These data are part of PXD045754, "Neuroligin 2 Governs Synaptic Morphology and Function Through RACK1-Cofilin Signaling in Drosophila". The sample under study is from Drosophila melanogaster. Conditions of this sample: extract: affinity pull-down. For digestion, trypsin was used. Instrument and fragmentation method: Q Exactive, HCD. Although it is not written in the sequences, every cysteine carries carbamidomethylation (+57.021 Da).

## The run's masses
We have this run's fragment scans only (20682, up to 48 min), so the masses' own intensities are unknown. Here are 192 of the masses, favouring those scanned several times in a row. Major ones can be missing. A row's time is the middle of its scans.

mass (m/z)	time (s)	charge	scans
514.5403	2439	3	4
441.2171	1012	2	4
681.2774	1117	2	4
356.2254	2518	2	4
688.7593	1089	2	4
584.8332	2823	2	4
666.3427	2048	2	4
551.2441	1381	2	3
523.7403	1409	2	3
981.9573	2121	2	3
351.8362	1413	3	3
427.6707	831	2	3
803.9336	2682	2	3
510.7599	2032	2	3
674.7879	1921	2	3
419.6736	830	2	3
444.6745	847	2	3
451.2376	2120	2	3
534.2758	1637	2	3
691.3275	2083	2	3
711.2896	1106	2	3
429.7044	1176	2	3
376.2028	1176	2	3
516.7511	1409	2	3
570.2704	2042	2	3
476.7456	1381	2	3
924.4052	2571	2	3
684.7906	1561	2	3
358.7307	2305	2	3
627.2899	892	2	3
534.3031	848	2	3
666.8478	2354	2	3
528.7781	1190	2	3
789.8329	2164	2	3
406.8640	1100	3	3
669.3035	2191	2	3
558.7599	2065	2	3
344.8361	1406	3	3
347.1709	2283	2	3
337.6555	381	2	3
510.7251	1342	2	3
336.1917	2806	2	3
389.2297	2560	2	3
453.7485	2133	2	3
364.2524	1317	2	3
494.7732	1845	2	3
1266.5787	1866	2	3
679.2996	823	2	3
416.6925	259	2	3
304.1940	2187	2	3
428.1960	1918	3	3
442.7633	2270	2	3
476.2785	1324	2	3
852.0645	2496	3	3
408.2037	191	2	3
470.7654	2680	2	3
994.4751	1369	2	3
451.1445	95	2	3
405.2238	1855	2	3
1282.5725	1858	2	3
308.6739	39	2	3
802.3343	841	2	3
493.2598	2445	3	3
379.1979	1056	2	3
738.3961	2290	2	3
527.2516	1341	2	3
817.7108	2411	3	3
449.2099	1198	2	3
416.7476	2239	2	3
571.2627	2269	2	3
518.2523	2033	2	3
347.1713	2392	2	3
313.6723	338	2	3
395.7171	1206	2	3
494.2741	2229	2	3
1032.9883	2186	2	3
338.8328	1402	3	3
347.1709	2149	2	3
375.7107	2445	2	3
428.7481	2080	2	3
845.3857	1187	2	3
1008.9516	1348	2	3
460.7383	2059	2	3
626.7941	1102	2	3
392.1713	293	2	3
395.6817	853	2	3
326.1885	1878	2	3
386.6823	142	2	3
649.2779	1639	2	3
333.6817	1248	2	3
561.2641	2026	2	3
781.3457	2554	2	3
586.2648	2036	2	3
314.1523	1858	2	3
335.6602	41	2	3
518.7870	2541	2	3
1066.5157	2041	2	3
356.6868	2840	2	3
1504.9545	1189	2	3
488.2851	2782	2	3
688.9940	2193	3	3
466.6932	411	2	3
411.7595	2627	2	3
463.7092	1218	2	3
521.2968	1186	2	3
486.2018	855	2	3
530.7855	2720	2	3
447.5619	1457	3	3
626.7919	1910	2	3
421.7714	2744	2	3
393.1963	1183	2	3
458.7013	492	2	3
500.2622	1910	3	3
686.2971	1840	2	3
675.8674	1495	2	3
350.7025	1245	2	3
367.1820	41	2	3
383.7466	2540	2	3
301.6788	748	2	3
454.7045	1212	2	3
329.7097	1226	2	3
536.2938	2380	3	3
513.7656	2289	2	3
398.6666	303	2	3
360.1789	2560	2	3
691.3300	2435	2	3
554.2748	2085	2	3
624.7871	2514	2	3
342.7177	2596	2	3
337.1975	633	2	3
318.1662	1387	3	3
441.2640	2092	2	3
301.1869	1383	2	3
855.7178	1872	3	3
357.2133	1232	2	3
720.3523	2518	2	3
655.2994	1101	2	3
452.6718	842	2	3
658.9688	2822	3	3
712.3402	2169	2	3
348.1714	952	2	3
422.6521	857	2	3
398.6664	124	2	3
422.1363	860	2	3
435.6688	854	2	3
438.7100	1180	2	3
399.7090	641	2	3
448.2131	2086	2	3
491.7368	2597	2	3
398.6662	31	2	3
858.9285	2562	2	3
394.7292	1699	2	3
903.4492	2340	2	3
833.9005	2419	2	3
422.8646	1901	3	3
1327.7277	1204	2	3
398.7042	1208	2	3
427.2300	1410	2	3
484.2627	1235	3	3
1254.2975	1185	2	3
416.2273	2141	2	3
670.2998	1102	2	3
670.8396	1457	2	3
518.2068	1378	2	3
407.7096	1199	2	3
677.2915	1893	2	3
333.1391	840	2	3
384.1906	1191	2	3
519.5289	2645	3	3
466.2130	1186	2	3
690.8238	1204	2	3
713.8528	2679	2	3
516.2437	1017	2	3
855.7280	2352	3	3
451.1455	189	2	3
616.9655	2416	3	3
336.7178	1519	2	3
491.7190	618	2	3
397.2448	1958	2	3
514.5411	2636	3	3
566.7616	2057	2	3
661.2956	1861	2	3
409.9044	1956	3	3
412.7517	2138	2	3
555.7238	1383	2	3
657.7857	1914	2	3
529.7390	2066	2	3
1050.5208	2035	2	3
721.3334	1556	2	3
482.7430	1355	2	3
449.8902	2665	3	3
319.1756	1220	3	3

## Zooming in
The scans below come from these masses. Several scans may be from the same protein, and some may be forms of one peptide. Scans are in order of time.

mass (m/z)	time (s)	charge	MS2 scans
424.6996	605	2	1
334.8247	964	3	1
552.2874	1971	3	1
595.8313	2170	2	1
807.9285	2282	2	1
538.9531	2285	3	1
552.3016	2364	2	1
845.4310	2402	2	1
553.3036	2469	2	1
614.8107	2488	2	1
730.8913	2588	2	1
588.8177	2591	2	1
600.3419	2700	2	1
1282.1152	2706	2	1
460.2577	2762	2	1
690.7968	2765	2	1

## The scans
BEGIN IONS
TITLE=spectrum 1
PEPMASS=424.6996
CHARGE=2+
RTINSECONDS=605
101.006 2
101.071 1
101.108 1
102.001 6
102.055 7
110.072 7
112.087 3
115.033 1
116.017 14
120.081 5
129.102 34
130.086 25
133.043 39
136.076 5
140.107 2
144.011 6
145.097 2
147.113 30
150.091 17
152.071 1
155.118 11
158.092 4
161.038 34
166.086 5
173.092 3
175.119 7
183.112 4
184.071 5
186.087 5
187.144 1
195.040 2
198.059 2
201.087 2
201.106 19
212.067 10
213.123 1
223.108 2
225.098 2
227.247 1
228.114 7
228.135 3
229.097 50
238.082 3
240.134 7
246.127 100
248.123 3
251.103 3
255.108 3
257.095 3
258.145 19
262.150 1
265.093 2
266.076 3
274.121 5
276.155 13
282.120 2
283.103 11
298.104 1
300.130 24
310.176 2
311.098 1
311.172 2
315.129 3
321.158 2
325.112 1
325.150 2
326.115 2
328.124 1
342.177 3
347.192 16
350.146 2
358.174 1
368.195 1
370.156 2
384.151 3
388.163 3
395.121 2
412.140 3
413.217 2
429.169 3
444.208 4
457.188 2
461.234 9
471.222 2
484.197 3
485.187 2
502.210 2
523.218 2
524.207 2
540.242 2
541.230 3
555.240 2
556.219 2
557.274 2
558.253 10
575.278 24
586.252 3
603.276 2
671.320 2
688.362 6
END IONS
Top hit: CINNAEK 0.99
Protein: Small ribosomal subunit protein uS8A (RpS15Aa, P48149) (or a close relative)
Explained peaks:
y1 +K	147.113
y2 +E	276.155
y3 +A	347.192
y4 +N	461.234
y5 +N	575.278
y6 +I	688.362
b2 +CI	274.121
b3 +N	388.163
b4 +N	502.210
y1-H2O	129.102
y1-NH3	130.086
y2-H2O	258.145
y4-NH3	444.208
y5-NH3	558.253
b3-H2O	370.156
b4-H2O	484.197
b5-H2O	555.240
b5-NH3	556.219
a1	133.043
a2	246.127
int. NA-CO	158.092
int. AE-CO	173.092
int. NA	186.087
int. AE	201.087
int. IN	228.135
int. NNA	300.130
int. NAE	315.129
int. INN	342.177
int. INNA	413.217
int. NNAE	429.169
imm K	101.108
imm E	102.055

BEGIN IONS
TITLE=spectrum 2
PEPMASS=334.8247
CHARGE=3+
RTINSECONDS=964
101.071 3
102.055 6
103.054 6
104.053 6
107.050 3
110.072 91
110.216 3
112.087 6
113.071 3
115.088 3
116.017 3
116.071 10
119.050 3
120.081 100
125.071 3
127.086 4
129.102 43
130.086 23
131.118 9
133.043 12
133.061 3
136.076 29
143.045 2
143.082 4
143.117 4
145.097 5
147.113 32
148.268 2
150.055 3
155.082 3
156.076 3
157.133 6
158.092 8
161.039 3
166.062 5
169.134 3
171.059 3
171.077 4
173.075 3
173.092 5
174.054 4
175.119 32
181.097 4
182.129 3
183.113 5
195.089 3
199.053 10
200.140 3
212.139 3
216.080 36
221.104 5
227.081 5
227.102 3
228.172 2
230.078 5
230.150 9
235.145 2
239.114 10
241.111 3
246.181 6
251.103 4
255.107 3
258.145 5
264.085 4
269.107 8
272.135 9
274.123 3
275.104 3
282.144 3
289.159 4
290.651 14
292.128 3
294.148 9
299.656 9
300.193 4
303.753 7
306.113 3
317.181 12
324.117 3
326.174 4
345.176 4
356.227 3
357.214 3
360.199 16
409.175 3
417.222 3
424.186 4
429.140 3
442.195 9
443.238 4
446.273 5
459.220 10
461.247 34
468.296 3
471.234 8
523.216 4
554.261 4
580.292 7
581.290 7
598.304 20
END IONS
Top hit: LCMHTANR 0.99
Protein: acetyl-CoA C-acyltransferase (Mtpbeta, O77466)
Explained peaks:
y1 +R	175.119
y2 +N	289.159
y3 +A	360.199
y4 +T	461.247
y5 +H	598.304
y5++	299.656
b2 +LC	274.123
y1-NH3	158.092
y2-NH3	272.135
y4-H2O	443.238
y5-H2O	580.292
y5-H2O++	290.651
int. CMH	429.140
imm M	104.053
imm H	110.072
imm R-NH3	112.087
imm C(cam)	133.043

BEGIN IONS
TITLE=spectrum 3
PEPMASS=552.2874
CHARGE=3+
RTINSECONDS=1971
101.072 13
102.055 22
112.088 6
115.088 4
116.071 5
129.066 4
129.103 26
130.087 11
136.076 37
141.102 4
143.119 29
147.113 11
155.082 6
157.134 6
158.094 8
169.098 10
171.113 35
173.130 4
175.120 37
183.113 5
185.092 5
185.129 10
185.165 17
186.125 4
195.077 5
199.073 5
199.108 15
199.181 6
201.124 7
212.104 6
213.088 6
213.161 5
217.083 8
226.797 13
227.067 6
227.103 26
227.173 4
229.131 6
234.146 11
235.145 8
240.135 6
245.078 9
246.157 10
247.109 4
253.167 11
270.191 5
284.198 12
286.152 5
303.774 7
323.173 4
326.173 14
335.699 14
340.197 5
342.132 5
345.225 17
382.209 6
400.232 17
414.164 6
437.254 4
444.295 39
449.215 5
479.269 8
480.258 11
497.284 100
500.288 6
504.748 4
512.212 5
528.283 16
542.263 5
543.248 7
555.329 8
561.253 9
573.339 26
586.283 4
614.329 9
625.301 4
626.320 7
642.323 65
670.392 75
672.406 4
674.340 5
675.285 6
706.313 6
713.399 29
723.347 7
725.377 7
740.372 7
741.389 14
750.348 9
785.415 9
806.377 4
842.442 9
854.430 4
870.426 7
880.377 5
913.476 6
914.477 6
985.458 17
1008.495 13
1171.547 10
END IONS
Top hit: IREENVEDPEVVAR 0.99
Protein: Large ribosomal subunit protein mL38 (mRpL38, Q9VY48)
Explained peaks:
y1 +R	175.120
y2 +A	246.157
y3 +V	345.225
y4 +V	444.295
y5 +E	573.339
y6 +P	670.392
y6++	335.699
y7 +D	785.415
b2 +IR	270.191
b4 +EE	528.283
b5 +N	642.323
b6 +V	741.389
b7 +E	870.426
b8 +D	985.458
y1-NH3	158.094
y2-NH3	229.131
y5-H2O	555.329
y8-NH3++	449.215
b2-NH3	253.167
b3-NH3	382.209
b5-NH3	625.301
a4	500.288
a5	614.329
a6	713.399
a7	842.442
int. PEV	326.173
int. EDP	342.132
imm E	102.055
imm R-NH3	112.088

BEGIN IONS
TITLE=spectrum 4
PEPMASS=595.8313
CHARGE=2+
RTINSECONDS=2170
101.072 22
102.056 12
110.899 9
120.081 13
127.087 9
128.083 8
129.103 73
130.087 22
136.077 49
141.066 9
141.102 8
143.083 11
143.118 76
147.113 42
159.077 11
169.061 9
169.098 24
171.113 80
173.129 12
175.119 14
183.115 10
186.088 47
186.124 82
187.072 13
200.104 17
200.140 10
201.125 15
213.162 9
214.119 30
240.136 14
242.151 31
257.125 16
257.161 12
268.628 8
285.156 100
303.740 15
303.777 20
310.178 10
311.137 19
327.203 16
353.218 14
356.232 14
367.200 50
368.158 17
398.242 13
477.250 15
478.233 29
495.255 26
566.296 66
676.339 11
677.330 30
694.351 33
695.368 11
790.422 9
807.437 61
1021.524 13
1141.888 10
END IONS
Top hit: VANVLQAQGYK 0.99
Protein: long-chain-fatty-acid--CoA ligase (Fatp1, E1JHE4)
Explained peaks:
y1 +K	147.113
y2 +Y	310.178
y3 +G	367.200
y4 +Q	495.255
y5 +A	566.296
y6 +Q	694.351
y7 +L	807.437
b2 +VA	171.113
b3 +N	285.156
y1-H2O	129.103
y1-NH3	130.087
y4-H2O	477.250
y4-NH3	478.233
y6-NH3	677.330
y7-NH3	790.422
a2	143.118
a3	257.161
int. AN	186.088
int. NV-CO	186.124
int. QA	200.104
int. VL	213.162
int. NV	214.119
int. LQ	242.151
int. AQG	257.125
int. NVL	327.203
int. ANVL	398.242
imm Q	101.072
imm Y	136.077

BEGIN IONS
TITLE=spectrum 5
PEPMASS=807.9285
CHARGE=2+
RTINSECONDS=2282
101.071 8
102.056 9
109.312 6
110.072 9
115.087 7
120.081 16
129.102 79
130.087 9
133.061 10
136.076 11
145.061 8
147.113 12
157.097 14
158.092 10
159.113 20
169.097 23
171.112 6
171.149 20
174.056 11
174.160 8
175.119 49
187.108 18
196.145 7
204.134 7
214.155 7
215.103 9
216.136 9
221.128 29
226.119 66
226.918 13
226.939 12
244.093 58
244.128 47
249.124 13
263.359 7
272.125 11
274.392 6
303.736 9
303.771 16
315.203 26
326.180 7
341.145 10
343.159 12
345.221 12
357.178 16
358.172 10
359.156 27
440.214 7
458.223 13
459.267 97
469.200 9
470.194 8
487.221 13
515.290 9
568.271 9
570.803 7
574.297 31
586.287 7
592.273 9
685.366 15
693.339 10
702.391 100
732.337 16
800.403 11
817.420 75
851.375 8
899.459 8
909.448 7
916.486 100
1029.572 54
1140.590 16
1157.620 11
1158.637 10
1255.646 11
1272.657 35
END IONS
Top hit: VSGVDQIVDKDNGIR 0.99
Protein: acetyl-CoA C-acyltransferase (Mtpbeta, O77466)
Explained peaks:
y1 +R	175.119
y3 +GI	345.221
y4 +N	459.267
y5 +D	574.297
y6 +K	702.391
y7 +D	817.420
y8 +V	916.486
y9 +I	1029.572
y9++	515.290
y10 +Q	1157.620
y11 +D	1272.657
b2 +VS	187.108
b3 +G	244.128
b5 +VD	458.223
b6 +Q	586.287
y1-NH3	158.092
y6-NH3	685.366
y8-NH3	899.459
y10-NH3	1140.590
y10-NH3++	570.803
y11-NH3	1255.646
b2-H2O	169.097
b3-H2O	226.119
b5-H2O	440.214
b6-H2O	568.271
a2	159.113
a3	216.136
int. GV-CO	129.102
int. SG	145.061
int. GV	157.097
int. GI	171.112
int. VD	215.103
int. DQ	244.093
int. GVD	272.125
int. VDQ	343.159
int. DQI	357.178
int. KDN	358.172
int. DKD	359.156
imm Q	101.071

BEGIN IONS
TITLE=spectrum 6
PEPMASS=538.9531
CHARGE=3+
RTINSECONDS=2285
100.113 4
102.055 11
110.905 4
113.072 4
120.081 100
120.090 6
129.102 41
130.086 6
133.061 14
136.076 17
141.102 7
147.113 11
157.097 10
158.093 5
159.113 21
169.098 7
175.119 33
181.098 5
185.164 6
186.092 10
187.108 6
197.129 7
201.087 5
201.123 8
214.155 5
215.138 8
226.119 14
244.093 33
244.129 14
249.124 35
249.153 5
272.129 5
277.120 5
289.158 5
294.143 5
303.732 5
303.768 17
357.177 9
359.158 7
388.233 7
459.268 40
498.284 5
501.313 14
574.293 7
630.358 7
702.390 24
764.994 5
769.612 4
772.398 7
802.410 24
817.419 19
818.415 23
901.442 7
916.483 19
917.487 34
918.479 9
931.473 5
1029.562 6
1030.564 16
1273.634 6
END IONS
The same neutral mass as scan 5, at another charge and at about the same time. Recurring here: that scan's b3, y1, y4, y5, y6, y7, y8 and y9.
Top hit: VSGVDQIVDKDNGIR 0.99
Protein: acetyl-CoA C-acyltransferase (Mtpbeta, O77466)
Explained peaks:
y1 +R	175.119
y4 +NGI	459.268
y5 +D	574.293
y6 +K	702.390
y7 +D	817.419
y8 +V	916.483
y9 +I	1029.562
b2 +VS	187.108
b3 +G	244.129
y1-NH3	158.093
b2-H2O	169.098
b3-H2O	226.119
a2	159.113
int. DQI	357.177
int. DKD	359.158

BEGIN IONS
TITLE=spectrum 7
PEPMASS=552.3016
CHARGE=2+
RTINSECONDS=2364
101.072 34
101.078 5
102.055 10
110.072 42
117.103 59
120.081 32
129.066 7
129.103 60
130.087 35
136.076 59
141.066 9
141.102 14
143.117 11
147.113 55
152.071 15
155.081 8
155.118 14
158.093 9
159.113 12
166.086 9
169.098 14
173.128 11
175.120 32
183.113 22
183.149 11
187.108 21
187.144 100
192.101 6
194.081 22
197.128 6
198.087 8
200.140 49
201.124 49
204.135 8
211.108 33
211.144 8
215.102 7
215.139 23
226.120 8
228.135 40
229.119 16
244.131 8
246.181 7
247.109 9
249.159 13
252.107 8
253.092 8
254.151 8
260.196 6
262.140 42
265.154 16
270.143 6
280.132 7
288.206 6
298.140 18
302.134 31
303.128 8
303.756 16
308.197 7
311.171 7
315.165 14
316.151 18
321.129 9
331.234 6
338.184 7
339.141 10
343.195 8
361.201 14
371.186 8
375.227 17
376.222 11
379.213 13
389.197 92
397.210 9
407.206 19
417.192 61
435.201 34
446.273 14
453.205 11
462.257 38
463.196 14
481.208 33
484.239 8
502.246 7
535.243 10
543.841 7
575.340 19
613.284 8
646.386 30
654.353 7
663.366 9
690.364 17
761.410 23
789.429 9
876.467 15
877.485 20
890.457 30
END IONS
Top hit: VQSVDLSLDK 0.99
Protein: FI21236p1 (rump, Q9VHC7)
Explained peaks:
y1 +K	147.113
y2 +D	262.140
y3 +L	375.227
y4 +S	462.257
y5 +L	575.340
y6 +D	690.364
y7 +V	789.429
y8 +S	876.467
b2 +VQ	228.135
b3 +S	315.165
y1-H2O	129.103
y1-NH3	130.087
y2-H2O	244.131
b2-NH3	211.108
b3-NH3	298.140
b4-NH3	397.210
a2	200.140
int. SVD	302.134
int. DLS	316.151
imm Q	101.072

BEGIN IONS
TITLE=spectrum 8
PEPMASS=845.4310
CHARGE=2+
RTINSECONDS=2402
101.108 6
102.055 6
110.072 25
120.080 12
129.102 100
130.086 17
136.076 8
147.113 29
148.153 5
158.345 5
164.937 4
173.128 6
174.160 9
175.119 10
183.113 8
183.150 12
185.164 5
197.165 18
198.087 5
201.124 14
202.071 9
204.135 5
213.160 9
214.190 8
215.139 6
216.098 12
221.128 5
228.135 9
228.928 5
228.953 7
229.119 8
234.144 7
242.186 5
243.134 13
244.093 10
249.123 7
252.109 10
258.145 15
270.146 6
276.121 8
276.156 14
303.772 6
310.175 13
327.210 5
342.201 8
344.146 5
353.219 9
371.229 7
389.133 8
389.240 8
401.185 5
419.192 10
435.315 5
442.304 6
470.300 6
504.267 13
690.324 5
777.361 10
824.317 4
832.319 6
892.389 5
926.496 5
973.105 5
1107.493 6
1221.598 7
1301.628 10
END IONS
Top hit: KIEVLNTDSADDIEK 0.99
Protein: DEAD-box helicase Dbp80 (Dbp80, O61305)
Explained peaks:
y1 +K	147.113
y2 +E	276.156
y3 +I	389.240
y4 +D	504.267
y6 +AD	690.324
y7 +S	777.361
y8 +D	892.389
y10 +NT	1107.493
b2 +KI	242.186
b3 +E	371.229
b4 +V	470.300
b12	1301.628
y1-H2O	129.102
y1-NH3	130.086
y2-H2O	258.145
b3-H2O	353.219
a1	101.108
a2	214.190
a4	442.304
int. IEV	342.201
int. DDI	344.146
int. DSAD	389.133
imm E	102.055

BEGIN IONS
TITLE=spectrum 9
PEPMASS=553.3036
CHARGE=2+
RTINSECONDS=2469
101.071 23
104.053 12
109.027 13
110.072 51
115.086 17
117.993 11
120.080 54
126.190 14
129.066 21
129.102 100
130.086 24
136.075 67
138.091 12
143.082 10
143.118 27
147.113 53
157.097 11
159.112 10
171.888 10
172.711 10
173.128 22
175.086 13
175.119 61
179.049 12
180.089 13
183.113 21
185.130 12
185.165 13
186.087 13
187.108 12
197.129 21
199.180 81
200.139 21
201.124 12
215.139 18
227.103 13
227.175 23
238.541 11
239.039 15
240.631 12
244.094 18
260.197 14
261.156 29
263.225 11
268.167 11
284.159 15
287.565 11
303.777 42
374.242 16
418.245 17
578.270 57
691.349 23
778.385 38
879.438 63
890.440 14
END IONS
Top hit: LLTSLCTAAR 0.95
Protein: Annexin B11 (AnxB11, Q9VXG4)
Explained peaks:
y1 +R	175.119
y4 +TAA	418.245
y5 +C	578.270
y6 +L	691.349
y7 +S	778.385
y8 +T	879.438
b2 +LL	227.175
a2	199.180

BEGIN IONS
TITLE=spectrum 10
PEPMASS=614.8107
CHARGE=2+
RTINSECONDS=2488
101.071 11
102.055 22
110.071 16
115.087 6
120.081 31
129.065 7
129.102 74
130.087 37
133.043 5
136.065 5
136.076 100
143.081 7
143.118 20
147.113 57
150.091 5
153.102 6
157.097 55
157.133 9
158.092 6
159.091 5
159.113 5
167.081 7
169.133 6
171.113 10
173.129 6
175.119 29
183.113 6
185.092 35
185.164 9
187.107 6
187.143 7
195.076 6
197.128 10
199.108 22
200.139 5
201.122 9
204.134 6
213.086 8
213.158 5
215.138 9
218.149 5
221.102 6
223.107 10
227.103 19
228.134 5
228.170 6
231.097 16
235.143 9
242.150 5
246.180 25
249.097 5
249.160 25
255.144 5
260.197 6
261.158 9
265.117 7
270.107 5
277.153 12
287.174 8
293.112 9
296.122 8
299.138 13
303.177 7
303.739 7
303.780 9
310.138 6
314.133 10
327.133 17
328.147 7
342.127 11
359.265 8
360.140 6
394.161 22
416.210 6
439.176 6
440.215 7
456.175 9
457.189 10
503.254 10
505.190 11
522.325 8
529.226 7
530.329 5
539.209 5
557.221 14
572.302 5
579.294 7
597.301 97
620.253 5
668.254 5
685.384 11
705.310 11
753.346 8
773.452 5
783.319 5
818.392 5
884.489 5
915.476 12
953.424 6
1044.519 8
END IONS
Top hit: SPETEYYIVK 0.99
Protein: IP22107p (CG10513, A9UN79)
Explained peaks:
y1 +K	147.113
y2 +V	246.180
y3 +I	359.265
y4 +Y	522.325
y5 +Y	685.384
y7 +TE	915.476
y8 +E	1044.519
b2 +SP	185.092
b3 +E	314.133
y1-H2O	129.102
y1-NH3	130.087
y2-H2O	228.170
b2-H2O	167.081
b3-H2O	296.122
a2	157.097
int. PET-H2O	310.138
int. PET	328.147
int. ETE-H2O	342.127
int. ETE	360.140
int. TEY	394.161
int. YYI	440.215
int. EYY	456.175
int. PETE	457.189
int. TEYY	557.221
int. PETEY	620.253
int. PETEYY	783.319
imm E	102.055
imm Y	136.076

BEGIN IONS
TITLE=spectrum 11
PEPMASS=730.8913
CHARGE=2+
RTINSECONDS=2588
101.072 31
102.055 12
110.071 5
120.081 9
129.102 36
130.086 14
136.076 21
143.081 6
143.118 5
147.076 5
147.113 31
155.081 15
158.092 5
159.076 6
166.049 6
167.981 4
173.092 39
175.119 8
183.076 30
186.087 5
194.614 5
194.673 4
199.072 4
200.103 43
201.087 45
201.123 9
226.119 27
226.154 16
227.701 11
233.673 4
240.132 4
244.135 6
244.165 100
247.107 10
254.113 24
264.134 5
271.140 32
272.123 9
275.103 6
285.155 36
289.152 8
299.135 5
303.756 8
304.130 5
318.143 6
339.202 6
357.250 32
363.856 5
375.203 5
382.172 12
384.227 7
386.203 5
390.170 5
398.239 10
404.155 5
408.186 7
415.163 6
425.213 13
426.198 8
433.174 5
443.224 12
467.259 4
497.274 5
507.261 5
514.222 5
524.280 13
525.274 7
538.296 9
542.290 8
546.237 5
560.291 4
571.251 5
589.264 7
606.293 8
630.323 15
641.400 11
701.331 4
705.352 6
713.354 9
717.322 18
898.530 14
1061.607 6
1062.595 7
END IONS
Top hit: EAAQYGTVNAVLPK 0.99
Protein: Phosphoserine aminotransferase (Psat, Q9VAN0)
Explained peaks:
y1 +K	147.113
y2 +P	244.165
y3 +L	357.250
y6 +NAV	641.400
y9 +GTV	898.530
y10 +Y	1061.607
b2 +EA	201.087
b3 +A	272.123
y1-H2O	129.102
y1-NH3	130.086
y2-H2O	226.154
b2-H2O	183.076
b3-H2O	254.113
b4-H2O	382.172
a1	102.055
a2	173.092
int. AAQ	271.140
int. VNA	285.155
int. VNAV	384.227
int. TVNA	386.203
int. NAVL	398.239
imm Q	101.072
imm Y	136.076

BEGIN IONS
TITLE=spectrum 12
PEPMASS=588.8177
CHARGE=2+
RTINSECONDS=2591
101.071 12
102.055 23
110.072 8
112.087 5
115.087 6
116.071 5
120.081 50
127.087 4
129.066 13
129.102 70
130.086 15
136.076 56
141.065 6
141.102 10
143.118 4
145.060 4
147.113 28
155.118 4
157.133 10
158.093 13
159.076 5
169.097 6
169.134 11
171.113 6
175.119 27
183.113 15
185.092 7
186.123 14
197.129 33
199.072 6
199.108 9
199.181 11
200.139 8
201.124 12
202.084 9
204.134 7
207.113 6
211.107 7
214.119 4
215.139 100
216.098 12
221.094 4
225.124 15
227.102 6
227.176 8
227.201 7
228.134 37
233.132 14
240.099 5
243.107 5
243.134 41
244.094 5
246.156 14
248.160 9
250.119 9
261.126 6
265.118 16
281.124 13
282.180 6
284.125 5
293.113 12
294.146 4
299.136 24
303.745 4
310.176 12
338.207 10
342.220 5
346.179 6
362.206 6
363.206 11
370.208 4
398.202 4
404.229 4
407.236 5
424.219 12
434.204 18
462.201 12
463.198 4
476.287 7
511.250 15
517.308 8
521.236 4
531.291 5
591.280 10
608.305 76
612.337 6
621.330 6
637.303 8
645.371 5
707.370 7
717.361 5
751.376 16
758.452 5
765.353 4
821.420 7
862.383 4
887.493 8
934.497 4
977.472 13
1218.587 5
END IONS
Top hit: ELLNVPSNYK 0.99
Protein: Phosphoserine aminotransferase (Psat, Q9VAN0)
Explained peaks:
y1 +K	147.113
y2 +Y	310.176
y3 +N	424.219
y4 +S	511.250
y5 +P	608.305
y6 +V	707.370
y7 +N	821.420
y8 +L	934.497
b2 +EL	243.134
y1-H2O	129.102
y1-NH3	130.086
y5-NH3	591.280
b2-H2O	225.124
b3-H2O	338.207
a1	102.055
a2	215.139
int. PSN-H2O	281.124
int. PSN	299.136
int. NVPS	398.202
int. PSNY	462.201
imm Y	136.076

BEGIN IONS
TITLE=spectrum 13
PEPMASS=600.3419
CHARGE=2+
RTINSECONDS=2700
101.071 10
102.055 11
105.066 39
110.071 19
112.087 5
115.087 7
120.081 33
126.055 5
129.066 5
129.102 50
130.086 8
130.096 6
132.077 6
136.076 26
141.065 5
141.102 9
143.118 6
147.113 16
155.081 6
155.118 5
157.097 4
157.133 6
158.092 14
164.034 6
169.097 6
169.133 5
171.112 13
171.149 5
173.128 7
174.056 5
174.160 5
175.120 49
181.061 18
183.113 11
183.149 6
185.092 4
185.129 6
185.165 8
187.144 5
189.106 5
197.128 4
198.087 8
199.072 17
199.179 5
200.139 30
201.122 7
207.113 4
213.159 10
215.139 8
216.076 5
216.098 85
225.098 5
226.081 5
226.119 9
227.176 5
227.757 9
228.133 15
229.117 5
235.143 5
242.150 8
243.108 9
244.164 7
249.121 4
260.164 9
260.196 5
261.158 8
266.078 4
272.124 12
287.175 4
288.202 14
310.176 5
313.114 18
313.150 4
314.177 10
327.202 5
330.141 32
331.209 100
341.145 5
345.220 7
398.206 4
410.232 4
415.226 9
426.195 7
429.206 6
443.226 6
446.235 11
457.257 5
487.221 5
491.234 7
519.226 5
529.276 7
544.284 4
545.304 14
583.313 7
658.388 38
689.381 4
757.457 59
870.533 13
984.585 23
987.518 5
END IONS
Top hit: SQNIVLVDGVR 0.99
Protein: acetyl-CoA C-acyltransferase (Mtpbeta, O77466)
Explained peaks:
y1 +R	175.120
y3 +GV	331.209
y4 +D	446.235
y5 +V	545.304
y6 +L	658.388
y7 +V	757.457
y8 +I	870.533
y9 +N	984.585
b2 +SQ	216.098
b3 +N	330.141
b4 +I	443.226
y1-NH3	158.092
y4-NH3	429.206
b2-H2O	198.087
b2-NH3	199.072
b3-NH3	313.114
b4-NH3	426.195
a4	415.226
int. GV-CO	129.102
int. GV	157.097
int. IV-CO	185.165
int. NI-CO	200.139
int. IV	213.159
int. NI	228.133
int. QN	243.108
int. VDG	272.124
int. NIV	327.202
imm Q	101.071
imm R-NH3	112.087

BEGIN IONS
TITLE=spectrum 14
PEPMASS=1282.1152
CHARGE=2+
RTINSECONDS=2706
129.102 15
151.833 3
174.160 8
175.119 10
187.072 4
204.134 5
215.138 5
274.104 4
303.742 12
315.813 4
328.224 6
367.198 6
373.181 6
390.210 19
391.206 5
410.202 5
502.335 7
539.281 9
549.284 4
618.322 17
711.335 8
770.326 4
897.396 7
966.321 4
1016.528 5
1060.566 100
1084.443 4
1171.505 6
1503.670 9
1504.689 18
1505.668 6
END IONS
Top hit: no reliable match

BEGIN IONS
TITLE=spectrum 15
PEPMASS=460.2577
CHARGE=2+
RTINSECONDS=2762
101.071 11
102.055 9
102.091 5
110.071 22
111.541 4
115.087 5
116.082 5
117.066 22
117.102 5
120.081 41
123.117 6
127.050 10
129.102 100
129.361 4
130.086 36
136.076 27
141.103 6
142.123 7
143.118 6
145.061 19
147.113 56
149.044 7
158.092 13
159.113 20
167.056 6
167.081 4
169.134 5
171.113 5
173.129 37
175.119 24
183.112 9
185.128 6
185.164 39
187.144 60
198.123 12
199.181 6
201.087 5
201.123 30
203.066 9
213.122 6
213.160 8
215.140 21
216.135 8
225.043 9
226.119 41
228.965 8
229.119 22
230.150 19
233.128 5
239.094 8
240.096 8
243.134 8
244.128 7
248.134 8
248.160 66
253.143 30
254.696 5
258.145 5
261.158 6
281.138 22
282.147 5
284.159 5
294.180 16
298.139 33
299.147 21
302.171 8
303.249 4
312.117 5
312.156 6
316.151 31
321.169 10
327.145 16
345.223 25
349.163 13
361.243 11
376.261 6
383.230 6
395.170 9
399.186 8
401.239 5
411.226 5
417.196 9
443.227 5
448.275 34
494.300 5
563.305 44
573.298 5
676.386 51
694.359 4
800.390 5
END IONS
Top hit: GSVLDSLTK 0.99
Protein: c-Myc-binding protein homolog (CG17202, Q9VG76)
Explained peaks:
y1 +K	147.113
y2 +T	248.160
y3 +L	361.243
y4 +S	448.275
y5 +D	563.305
y6 +L	676.386
b2 +GS	145.061
b3 +V	244.128
y1-H2O	129.102
y1-NH3	130.086
y2-H2O	230.150
b2-H2O	127.050
b3-H2O	226.119
a2	117.066
a3	216.135
int. SLT-H2O	284.159
int. LDS-H2O	298.139
int. SLT	302.171
int. LDS	316.151
int. DSLT	417.196

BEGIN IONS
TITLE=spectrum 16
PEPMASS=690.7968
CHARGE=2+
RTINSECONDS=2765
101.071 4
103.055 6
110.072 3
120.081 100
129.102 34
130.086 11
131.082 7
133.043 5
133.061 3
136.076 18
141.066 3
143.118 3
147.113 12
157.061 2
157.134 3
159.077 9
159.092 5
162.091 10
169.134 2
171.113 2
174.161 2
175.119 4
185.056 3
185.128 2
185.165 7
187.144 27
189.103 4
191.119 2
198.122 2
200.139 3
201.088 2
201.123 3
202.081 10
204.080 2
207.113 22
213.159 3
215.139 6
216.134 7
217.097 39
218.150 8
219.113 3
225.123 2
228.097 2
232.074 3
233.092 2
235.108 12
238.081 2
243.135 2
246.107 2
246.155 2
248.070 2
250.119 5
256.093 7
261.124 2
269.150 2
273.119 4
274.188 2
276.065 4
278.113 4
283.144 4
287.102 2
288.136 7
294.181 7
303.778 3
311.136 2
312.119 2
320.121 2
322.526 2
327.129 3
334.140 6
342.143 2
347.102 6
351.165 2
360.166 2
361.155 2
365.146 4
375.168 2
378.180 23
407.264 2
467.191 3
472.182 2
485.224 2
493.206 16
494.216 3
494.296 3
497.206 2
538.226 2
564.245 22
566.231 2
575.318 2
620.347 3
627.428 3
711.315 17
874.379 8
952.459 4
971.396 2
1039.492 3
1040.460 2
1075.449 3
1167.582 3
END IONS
Top hit: FSASNYFADCAK 0.99
Protein: long-chain-fatty-acid--CoA ligase (Fatp1, E1JHE4)
Explained peaks:
y1 +K	147.113
y2 +A	218.150
y3 +C	378.180
y4 +D	493.206
y5 +A	564.245
y6 +F	711.315
y7 +Y	874.379
y9 +SN	1075.449
y9++	538.226
b2 +FS	235.108
y1-H2O	129.102
y1-NH3	130.086
y2-H2O	200.139
y2-NH3	201.123
y3-NH3	361.155
y8-NH3	971.396
b2-H2O	217.097
b3-H2O	288.136
b4-H2O	375.168
a2	207.113
int. SA-CO	131.082
int. SA-H2O	141.066
int. SA	159.077
int. FA-CO	191.119
int. SN	202.081
int. CA-CO	204.080
int. FA	219.113
int. SAS-H2O	228.097
int. CA	232.074
int. SAS	246.107
int. DC-CO	248.070
int. NY-CO	250.119
int. ASN	273.119
int. DC	276.065
int. NY	278.113
int. FAD	334.140
int. ADC	347.102
int. SNY	365.146
int. YFAD	497.206
imm F	120.081
imm C(cam)	133.043
imm Y	136.076
Another precursor seems to contribute: TISKEEAESLFK, charge 2, m/z 691.37; its peaks: b2 215.139, y2 294.181, y3 407.264, y4 494.296, y8 952.459, y10 1167.582

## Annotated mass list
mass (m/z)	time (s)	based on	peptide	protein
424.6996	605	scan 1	CINNAEK	RpS15Aa (or a close relative)
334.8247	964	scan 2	LCMHTANR	Mtpbeta
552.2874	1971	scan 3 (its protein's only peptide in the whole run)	IREENVEDPEVVAR	mRpL38 (rests on one peptide)
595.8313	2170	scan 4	VANVLQAQGYK	Fatp1
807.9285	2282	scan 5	VSGVDQIVDKDNGIR	Mtpbeta
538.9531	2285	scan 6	VSGVDQIVDKDNGIR	Mtpbeta
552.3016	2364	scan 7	VQSVDLSLDK	rump
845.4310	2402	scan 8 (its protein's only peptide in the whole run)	KIEVLNTDSADDIEK	Dbp80 (rests on one peptide)
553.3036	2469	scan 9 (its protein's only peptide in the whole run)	LLTSLCTAAR	AnxB11 (rests on one peptide)
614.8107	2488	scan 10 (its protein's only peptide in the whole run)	SPETEYYIVK	IP22107p (A9UN79) (rests on one peptide)
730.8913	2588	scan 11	EAAQYGTVNAVLPK	Psat
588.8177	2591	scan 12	ELLNVPSNYK	Psat
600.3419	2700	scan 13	SQNIVLVDGVR	Mtpbeta
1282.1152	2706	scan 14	unlabelled	-
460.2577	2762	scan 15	GSVLDSLTK	CG17202
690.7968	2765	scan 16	FSASNYFADCAK	Fatp1

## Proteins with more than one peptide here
- Scans 2, 5, 6 and 13: 3 peptides of acetyl-CoA C-acyltransferase (Mtpbeta, O77466). These scans cover residues 41-51, 259-273 and 428-435 of its 469 residues.
- Scans 4 and 16: 2 peptides of long-chain-fatty-acid--CoA ligase (Fatp1, E1JHE4). These scans cover residues 214-224 and 418-429 of its 746 residues.
- Scans 11 and 12: 2 peptides of Phosphoserine aminotransferase (Psat, Q9VAN0). These scans cover residues 57-66 and 107-120 of its 364 residues.